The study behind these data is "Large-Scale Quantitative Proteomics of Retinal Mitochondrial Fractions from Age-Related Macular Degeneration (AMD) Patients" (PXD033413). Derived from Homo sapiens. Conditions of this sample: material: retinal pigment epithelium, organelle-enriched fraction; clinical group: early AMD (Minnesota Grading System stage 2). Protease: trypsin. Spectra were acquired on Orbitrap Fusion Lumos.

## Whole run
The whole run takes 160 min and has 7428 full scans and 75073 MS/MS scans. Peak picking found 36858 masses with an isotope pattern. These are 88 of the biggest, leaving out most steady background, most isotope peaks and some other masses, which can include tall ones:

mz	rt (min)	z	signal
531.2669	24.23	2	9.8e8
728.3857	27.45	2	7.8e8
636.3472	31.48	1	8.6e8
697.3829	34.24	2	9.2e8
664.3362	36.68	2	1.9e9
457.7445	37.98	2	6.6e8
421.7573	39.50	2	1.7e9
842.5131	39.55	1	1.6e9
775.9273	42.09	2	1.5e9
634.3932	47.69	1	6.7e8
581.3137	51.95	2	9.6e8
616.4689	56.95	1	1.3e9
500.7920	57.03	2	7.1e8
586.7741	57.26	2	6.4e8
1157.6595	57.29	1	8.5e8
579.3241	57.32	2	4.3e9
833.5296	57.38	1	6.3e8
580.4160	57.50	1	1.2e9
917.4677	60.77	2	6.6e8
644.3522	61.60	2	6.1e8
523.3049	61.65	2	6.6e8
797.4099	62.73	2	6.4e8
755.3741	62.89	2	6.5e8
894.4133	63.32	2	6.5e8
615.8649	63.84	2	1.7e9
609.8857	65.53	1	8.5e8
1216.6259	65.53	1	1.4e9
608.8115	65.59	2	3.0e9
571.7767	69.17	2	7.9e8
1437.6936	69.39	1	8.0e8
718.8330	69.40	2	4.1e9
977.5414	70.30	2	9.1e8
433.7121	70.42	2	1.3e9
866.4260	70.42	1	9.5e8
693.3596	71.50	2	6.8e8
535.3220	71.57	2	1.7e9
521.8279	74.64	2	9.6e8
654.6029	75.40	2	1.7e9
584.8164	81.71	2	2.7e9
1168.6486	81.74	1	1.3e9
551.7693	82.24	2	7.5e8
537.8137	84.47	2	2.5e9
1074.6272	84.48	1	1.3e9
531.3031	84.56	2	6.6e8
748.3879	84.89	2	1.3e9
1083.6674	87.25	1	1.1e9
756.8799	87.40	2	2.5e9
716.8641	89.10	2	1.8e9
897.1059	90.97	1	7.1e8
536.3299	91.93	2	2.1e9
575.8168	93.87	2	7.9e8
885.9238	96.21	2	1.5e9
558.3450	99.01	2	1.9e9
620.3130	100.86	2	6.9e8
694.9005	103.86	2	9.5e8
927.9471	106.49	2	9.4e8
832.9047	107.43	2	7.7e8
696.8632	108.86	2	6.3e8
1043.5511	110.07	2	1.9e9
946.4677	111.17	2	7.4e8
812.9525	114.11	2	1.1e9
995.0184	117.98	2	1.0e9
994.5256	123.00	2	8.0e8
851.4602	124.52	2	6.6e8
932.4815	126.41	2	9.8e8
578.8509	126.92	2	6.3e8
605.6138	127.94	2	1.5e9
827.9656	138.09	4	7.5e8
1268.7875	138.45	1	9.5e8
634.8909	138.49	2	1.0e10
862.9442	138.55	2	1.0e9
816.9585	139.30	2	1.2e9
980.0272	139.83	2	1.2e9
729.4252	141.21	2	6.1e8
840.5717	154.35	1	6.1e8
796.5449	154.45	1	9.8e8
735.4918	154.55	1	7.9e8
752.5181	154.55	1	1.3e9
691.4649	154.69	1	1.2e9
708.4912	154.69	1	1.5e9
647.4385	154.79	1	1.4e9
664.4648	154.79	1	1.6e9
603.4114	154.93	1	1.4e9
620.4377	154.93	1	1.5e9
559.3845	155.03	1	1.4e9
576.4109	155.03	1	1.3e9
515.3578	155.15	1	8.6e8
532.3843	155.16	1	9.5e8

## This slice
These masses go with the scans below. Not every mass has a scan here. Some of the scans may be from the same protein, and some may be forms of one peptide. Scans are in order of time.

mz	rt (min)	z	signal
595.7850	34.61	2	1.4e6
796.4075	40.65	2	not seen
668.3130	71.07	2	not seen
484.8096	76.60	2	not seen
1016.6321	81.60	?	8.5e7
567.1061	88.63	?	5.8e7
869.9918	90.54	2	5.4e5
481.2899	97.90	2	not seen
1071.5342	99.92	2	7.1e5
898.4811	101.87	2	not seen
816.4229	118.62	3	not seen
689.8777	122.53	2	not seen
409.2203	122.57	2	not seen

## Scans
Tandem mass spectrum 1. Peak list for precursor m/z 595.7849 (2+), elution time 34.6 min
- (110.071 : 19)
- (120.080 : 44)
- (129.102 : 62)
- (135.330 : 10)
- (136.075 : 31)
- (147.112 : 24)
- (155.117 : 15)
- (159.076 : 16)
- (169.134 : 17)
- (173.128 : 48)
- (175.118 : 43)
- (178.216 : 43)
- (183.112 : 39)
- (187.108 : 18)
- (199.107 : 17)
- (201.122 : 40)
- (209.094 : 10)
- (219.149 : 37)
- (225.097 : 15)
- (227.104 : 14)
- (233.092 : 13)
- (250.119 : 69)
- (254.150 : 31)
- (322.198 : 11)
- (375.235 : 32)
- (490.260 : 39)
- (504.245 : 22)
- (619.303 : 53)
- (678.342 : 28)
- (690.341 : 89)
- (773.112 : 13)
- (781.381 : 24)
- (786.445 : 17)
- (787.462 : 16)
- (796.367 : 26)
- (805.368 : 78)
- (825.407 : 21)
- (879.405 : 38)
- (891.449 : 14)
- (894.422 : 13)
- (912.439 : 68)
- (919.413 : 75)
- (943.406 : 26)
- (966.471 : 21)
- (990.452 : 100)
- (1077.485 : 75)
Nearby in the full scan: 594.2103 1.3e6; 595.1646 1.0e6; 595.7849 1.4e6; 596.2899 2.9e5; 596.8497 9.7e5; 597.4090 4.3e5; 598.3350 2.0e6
Assignment: LSANDAEDSLR
Posterior probability: 99%
Protein: GPI inositol-deacylase (PGAP1, Q75T13)
Assigned peaks: 159.08 internal-SA | 173.13 a_2 | 175.12 y_1 | 183.11 b_2-H2O | 201.12 b_2 | 254.15 b_3-H2O | 375.24 y_3 | 490.26 y_4 | 619.30 y_5 | 690.34 y_6 | 805.37 y_7 | 919.41 y_8 | 990.45 y_9 | 1077.49 y_10

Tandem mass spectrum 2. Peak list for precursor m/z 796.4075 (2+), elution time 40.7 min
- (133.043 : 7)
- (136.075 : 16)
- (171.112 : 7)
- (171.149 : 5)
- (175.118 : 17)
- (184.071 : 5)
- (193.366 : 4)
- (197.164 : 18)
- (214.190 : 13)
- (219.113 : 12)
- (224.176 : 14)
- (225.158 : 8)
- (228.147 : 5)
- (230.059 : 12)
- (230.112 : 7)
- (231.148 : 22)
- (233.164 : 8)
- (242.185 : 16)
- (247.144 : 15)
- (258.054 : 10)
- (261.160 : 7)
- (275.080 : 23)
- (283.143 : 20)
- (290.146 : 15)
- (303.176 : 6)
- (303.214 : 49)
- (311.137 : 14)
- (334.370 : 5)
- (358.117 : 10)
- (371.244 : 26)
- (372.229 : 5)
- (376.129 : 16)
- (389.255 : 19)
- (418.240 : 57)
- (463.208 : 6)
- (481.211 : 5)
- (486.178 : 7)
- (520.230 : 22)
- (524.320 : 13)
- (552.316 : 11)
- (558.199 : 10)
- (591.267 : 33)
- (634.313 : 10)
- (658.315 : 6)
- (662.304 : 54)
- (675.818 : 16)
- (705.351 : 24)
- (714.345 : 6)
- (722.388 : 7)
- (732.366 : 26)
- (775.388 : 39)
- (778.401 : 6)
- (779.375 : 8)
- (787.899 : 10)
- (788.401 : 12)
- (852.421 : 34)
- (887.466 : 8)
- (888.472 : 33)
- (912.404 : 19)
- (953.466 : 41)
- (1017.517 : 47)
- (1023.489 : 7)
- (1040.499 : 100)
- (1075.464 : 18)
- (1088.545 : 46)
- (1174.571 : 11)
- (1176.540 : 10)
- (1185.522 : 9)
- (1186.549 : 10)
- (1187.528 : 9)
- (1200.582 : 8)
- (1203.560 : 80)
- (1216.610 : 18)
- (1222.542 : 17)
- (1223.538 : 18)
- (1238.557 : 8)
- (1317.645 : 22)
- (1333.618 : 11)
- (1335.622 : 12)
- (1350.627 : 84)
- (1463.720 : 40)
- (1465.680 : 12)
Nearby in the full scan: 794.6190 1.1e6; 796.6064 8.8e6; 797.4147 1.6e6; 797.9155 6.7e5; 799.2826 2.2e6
Assignment: KLFYSTFATDDRK
Posterior probability: 99%
Protein: Enoyl-CoA hydratase, mitochondrial (ECHS1, P30084)
Assigned peaks: 136.08 Y immonium | 214.19 a_2 | 219.11 internal-FA | 224.18 b_2-H2O | 225.16 b_2-NH3 | 233.16 internal-LF-CO | 242.19 b_2 | 261.16 internal-LF | 283.14 internal-FY-CO | 303.21 y_2 | 311.14 internal-FY | 371.24 b_3-H2O | 372.23 b_3-NH3 | 389.26 b_3 | 418.24 y_3 | 524.32 a_4 | 552.32 b_4 | 634.31 y_5 | 675.82 y_11++ | 705.35 y_6 | 714.35 b_12-H2O++ | 722.39 b_6-H2O | 732.37 y_12++ | 787.90 p-NH3++ | 788.40 p-NH3++ isotope | 852.42 y_7 | 887.47 b_7 | 953.47 y_8 | 1040.50 y_9 | 1174.57 b_10 | 1186.55 y_10-NH3 | 1203.56 y_10 | 1333.62 y_11-NH3 | 1350.63 y_11 | 1463.72 y_12

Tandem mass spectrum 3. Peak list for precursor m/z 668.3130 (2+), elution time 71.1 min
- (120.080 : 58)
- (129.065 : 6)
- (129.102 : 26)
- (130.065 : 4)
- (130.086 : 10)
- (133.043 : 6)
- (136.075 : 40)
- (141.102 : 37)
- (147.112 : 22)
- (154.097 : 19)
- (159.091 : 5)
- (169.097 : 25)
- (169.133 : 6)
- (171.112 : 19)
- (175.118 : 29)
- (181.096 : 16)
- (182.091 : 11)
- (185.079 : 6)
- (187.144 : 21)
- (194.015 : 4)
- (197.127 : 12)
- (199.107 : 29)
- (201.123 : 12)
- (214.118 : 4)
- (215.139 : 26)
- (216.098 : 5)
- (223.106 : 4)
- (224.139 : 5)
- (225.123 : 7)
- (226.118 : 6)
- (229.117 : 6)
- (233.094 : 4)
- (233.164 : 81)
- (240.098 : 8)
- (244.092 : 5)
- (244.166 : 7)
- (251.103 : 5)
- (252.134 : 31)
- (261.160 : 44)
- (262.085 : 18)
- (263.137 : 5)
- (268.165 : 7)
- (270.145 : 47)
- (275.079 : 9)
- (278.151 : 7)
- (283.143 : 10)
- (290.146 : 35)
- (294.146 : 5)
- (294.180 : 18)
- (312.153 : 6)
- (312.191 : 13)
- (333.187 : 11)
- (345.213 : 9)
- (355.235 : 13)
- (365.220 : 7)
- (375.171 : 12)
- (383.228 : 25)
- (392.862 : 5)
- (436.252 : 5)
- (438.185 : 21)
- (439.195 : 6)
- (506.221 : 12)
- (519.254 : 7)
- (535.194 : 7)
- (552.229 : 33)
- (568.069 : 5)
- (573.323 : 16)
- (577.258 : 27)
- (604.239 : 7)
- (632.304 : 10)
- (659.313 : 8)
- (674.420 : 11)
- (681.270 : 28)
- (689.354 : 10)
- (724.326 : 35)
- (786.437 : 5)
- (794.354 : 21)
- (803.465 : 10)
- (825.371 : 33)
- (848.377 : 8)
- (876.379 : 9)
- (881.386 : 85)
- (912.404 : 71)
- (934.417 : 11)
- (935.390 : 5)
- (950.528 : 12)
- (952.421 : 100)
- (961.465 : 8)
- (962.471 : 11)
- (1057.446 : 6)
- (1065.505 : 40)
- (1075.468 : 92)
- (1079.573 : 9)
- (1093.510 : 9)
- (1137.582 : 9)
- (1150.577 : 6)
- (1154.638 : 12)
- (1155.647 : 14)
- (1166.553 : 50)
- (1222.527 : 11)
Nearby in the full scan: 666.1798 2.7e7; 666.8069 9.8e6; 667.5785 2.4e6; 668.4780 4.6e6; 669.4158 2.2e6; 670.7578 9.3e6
Assignment: LFYSTFATDDR
Posterior probability: 99%
Protein: Enoyl-CoA hydratase, mitochondrial (ECHS1, P30084)
Assigned peaks: 120.08 F immonium | 136.08 Y immonium | 175.12 y_1 | 233.16 a_2 | 261.16 b_2 | 290.15 y_2 | 506.22 y_4 | 577.26 y_5 | 659.31 p-H2O++ | 724.33 y_6 | 825.37 y_7 | 912.40 y_8 | 1075.47 y_9 | 1222.53 y_10
Looks chimeric with: APTLASLENC(cam)MK (2+, m/z 667.82): 147.11 y_1 | 169.10 b_2 | 270.15 b_3 | 278.15 y_2 | 383.23 b_4 | 438.19 y_3 | 552.23 y_4 | 681.27 y_5 | 794.35 y_6 | 881.39 y_7 | 952.42 y_8 | 1065.51 y_9 | 1166.55 y_10

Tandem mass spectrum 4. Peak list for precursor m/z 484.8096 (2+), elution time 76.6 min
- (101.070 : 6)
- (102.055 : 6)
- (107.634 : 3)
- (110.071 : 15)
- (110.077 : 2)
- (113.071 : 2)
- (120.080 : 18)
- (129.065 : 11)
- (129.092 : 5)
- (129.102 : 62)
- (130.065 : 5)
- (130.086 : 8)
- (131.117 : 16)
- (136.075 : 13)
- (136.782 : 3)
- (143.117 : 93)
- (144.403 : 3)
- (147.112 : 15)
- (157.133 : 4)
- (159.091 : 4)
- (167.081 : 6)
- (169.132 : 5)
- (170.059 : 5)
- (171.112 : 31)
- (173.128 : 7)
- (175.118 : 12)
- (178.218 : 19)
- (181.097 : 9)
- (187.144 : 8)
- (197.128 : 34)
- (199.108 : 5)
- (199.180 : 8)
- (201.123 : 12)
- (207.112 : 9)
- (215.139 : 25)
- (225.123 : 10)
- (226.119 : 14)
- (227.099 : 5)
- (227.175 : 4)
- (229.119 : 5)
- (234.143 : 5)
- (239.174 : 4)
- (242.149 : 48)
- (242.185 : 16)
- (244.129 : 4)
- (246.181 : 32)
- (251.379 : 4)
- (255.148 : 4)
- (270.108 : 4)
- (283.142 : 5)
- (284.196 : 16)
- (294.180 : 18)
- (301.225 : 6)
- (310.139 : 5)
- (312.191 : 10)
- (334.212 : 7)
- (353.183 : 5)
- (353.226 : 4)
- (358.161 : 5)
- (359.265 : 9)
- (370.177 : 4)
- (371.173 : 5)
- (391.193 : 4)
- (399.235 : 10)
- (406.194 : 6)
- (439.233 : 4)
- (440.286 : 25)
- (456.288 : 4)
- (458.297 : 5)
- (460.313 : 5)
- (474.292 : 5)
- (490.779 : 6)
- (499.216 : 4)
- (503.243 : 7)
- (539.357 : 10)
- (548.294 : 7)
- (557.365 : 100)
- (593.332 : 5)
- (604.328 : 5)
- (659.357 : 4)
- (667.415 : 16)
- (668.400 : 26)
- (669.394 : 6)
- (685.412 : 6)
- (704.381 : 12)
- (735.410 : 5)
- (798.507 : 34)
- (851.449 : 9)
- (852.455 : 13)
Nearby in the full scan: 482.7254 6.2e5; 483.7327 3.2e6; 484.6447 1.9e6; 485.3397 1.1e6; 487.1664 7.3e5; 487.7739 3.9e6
Assignment: GILQPTLKV
Posterior probability: 99%
Protein: Phosphatidate cytidylyltransferase 1 (CDS1, Q92903)
Assigned peaks: 101.07 Q immonium | 143.12 a_2 | 171.11 b_2 | 246.18 y_2 | 284.20 b_3 | 294.18 internal-PTL-H2O | 312.19 internal-PTL | 334.21 y_6-H2O++ | 359.27 y_3 | 440.29 internal-PTLK | 460.31 y_4 | 539.36 y_5-H2O | 557.37 y_5 | 593.33 b_6-NH3 | 667.42 y_6-H2O | 668.40 y_6-NH3 | 798.51 y_7

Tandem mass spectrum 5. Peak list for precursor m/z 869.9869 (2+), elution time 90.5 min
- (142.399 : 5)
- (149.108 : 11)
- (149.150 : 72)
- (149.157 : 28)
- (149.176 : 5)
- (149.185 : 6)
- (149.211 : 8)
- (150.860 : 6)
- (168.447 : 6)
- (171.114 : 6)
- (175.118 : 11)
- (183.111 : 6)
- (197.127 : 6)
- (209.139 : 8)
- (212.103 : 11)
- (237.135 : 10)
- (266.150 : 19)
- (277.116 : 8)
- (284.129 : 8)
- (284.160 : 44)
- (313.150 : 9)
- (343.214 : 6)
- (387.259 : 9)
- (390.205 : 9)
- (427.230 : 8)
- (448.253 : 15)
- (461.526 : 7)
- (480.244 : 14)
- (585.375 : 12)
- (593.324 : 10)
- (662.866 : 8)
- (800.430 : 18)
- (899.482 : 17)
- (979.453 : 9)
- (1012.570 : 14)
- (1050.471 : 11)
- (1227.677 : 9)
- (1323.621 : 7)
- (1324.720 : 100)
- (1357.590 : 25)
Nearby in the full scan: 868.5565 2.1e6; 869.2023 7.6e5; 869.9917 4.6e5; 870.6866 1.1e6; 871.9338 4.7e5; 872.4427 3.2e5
Assignment: VTTLPNTLVENTALPR
Posterior probability: 90%
Protein: Patatin-like phospholipase domain-containing protein 7 (PNPLA7, Q6ZV29)
Assigned peaks: 175.12 y_1 | 183.11 b_2-H2O | 284.16 b_3-H2O | 313.15 internal-PNT | 662.87 y_12++ | 800.43 y_7 | 899.48 y_8 | 1012.57 y_9 | 1227.68 y_11 | 1324.72 y_12

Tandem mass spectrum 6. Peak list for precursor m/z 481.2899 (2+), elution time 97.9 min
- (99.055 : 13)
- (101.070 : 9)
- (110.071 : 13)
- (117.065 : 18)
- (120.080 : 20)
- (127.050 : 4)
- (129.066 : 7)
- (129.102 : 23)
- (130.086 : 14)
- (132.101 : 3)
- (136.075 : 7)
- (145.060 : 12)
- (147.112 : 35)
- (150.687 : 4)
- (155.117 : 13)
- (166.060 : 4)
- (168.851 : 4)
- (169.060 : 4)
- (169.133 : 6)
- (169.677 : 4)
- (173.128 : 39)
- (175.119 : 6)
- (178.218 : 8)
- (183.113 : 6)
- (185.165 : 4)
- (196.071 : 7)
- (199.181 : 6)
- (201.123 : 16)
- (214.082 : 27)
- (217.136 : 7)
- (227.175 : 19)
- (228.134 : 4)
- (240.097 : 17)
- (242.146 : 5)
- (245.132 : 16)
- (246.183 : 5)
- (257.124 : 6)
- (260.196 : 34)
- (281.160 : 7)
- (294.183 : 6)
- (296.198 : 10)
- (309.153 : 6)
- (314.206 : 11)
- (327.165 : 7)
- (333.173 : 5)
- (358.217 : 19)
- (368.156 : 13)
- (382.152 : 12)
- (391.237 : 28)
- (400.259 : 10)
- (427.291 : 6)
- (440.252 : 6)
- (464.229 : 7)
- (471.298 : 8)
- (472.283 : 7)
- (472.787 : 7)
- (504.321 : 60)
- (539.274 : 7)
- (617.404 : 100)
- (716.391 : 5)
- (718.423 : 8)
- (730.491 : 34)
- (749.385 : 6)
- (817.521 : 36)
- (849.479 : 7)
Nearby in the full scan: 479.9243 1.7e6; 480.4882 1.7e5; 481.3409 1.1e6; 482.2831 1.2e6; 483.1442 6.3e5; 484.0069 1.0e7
Assignment: GSSLLLMLK
Posterior probability: 99%
Protein: Leucyl-cystinyl aminopeptidase (LNPEP, Q9UIQ6)
Assigned peaks: 117.07 a_2 | 127.05 b_2-H2O | 129.10 y_1-H2O | 130.09 y_1-NH3 | 145.06 b_2 | 147.11 y_1 | 173.13 internal-SL-CO | 183.11 internal-SL-H2O | 199.18 internal-LL-CO | 201.12 internal-SL | 214.08 b_3-H2O | 217.14 internal-LM-CO | 227.18 internal-LL | 245.13 internal-LM | 260.20 y_2 | 296.20 internal-SLL-H2O | 314.21 internal-SLL | 327.17 b_4-H2O | 358.22 internal-LLM | 391.24 y_3 | 400.26 y_7-H2O++ | 427.29 internal-SLLL | 440.25 b_5-H2O | 471.30 internal-LLLM | 472.28 p-H2O++ | 472.79 p-H2O++ isotope | 504.32 y_4 | 617.40 y_5 | 730.49 y_6 | 817.52 y_7

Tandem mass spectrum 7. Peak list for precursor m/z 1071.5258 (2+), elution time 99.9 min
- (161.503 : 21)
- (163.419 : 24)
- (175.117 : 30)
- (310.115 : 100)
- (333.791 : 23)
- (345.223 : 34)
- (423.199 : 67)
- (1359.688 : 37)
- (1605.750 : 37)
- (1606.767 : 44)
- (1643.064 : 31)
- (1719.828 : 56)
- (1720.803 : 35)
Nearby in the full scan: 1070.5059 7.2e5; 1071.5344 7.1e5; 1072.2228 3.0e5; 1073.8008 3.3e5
Assignment: DGHLLMDGGYINNLPADVAR picked at isotope +1
Posterior probability: 90%
Protein: Patatin-like phospholipase domain-containing protein 7 (PNPLA7, Q6ZV29)
Assigned peaks: 175.12 y_1 | 310.12 b_3 | 345.22 y_3 | 423.20 b_4 | 1359.69 y_13 | 1605.75 y_15

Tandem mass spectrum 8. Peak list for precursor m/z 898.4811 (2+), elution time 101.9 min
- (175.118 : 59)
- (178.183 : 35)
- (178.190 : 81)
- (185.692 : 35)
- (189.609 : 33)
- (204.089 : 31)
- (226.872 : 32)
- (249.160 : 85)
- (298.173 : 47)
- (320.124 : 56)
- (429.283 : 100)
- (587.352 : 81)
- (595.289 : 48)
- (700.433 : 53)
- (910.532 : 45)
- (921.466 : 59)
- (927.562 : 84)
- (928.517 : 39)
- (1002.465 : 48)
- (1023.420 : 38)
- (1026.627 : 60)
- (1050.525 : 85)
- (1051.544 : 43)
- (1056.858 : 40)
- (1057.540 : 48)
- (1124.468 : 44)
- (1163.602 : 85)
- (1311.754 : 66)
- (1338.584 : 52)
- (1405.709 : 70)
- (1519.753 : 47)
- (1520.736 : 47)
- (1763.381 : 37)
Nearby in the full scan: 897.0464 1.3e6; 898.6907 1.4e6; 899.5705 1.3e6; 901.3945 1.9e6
Assignment: YSSFGDLVQVLGTPGKK
Posterior probability: 90%
Protein: NHL repeat-containing protein 3 (NHLRC3, Q5JS37)
Assigned peaks: 320.12 b_3-H2O | 429.28 y_4 | 587.35 y_6 | 700.43 y_7 | 910.53 y_9-NH3 | 927.56 y_9 | 1026.63 y_10 | 1311.75 y_13

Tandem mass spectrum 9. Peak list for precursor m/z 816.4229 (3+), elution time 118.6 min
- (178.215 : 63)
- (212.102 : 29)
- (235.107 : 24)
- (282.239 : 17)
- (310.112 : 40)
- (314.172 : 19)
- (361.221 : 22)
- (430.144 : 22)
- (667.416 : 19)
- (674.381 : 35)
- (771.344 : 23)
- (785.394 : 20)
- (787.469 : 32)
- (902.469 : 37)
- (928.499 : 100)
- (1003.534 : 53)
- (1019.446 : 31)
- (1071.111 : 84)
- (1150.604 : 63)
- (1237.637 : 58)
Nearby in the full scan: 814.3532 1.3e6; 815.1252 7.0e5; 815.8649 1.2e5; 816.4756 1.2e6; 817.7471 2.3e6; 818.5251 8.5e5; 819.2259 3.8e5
Assignment: KPASAVLTC(cam)PNASFTDLAEIVSR
Posterior probability: 90%
Protein: Patatin-like phospholipase domain-containing protein 7 (PNPLA7, Q6ZV29)
Assigned peaks: 212.10 internal-PN | 235.11 internal-SF | 314.17 internal-LAE | 361.22 y_3 | 667.42 b_7 | 674.38 y_6 | 787.47 y_7 | 928.50 b_9 | 1003.53 y_9 | 1150.60 y_10 | 1237.64 y_11

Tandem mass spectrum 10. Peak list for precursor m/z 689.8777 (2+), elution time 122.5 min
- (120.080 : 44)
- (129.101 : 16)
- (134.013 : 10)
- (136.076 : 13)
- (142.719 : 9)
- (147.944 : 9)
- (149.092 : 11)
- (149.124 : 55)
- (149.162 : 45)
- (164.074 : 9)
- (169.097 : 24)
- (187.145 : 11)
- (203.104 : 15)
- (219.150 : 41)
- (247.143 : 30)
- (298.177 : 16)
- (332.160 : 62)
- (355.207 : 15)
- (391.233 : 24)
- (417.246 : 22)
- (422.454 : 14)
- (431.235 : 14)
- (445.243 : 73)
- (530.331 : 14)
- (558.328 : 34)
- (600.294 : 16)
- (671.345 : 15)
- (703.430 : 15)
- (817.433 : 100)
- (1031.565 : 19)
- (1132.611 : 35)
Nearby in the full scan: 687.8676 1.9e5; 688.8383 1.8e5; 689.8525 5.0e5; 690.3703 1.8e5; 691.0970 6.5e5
Assignment: FVTTLPAFFHAK
Posterior probability: 90%
Protein: Thioredoxin-related transmembrane protein 4 (TMX4, Q9H1E5)
Assigned peaks: 120.08 F immonium | 129.10 y_1-H2O | 219.15 a_2 | 247.14 b_2 | 355.21 y_3 | 600.29 internal-PAFFH | 817.43 y_7 | 1031.57 y_9 | 1132.61 y_10

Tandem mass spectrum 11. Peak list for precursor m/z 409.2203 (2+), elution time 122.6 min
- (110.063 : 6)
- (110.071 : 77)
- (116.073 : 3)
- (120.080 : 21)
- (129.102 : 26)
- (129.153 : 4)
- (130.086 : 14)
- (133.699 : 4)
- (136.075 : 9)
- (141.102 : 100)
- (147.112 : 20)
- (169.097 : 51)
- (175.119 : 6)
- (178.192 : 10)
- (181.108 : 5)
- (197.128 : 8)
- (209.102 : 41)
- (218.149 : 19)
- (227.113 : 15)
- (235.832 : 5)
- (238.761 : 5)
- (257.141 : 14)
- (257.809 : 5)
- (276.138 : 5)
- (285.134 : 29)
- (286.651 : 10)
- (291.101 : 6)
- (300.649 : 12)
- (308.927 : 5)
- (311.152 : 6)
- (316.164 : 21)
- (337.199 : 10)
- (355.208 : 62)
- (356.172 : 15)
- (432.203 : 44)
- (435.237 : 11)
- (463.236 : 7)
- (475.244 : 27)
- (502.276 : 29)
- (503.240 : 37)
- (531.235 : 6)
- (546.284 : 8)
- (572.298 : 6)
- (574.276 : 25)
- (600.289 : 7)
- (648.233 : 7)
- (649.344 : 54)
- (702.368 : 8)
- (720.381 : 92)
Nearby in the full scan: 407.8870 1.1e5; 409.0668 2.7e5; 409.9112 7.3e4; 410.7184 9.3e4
Assignment: PAFFHAK
Posterior probability: 99%
Protein: Thioredoxin-related transmembrane protein 4 (TMX4, Q9H1E5)
Assigned peaks: 110.07 H immonium | 120.08 F immonium | 129.10 y_1-H2O | 130.09 y_1-NH3 | 141.10 a_2 | 147.11 y_1 | 169.10 b_2 | 181.11 internal-HA-CO | 209.10 internal-HA | 218.15 y_2 | 257.14 internal-FH-CO | 285.13 internal-FH | 300.65 b_5++ | 316.16 b_3 | 337.20 y_3-H2O | 355.21 y_3 | 356.17 internal-FHA | 432.20 internal-FFH | 435.24 a_4 | 463.24 b_4 | 502.28 y_4 | 503.24 internal-AFFH | 572.30 a_5 | 600.29 b_5 | 649.34 y_5 | 720.38 y_6

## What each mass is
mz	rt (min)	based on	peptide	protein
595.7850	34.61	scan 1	LSANDAEDSLR	PGAP1
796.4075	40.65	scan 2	KLFYSTFATDDRK	ECHS1
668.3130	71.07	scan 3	LFYSTFATDDR	ECHS1
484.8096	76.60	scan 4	GILQPTLKV	CDS1
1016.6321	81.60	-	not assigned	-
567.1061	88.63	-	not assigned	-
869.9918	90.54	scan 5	VTTLPNTLVENTALPR	PNPLA7
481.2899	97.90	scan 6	GSSLLLMLK	LNPEP
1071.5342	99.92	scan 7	DGHLLMDGGYINNLPADVAR picked at isotope +1	PNPLA7
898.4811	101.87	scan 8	YSSFGDLVQVLGTPGKK	NHLRC3
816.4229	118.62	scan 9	KPASAVLTC(cam)PNASFTDLAEIVSR	PNPLA7
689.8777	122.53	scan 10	FVTTLPAFFHAK	TMX4
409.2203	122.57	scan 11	PAFFHAK	TMX4

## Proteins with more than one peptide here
- Scans 2 and 3: 2 peptides of Enoyl-CoA hydratase, mitochondrial (ECHS1, P30084). These scans cover residues 261-273 of its 290 residues.
- Scans 5, 7 and 9: 3 peptides of Patatin-like phospholipase domain-containing protein 7 (PNPLA7, Q6ZV29). These scans cover residues 67-82, 1075-1094 and 1223-1245 of its 1317 residues.
- Scans 10 and 11: 2 peptides of Thioredoxin-related transmembrane protein 4 (TMX4, Q9H1E5). These scans cover residues 104-115 of its 349 residues.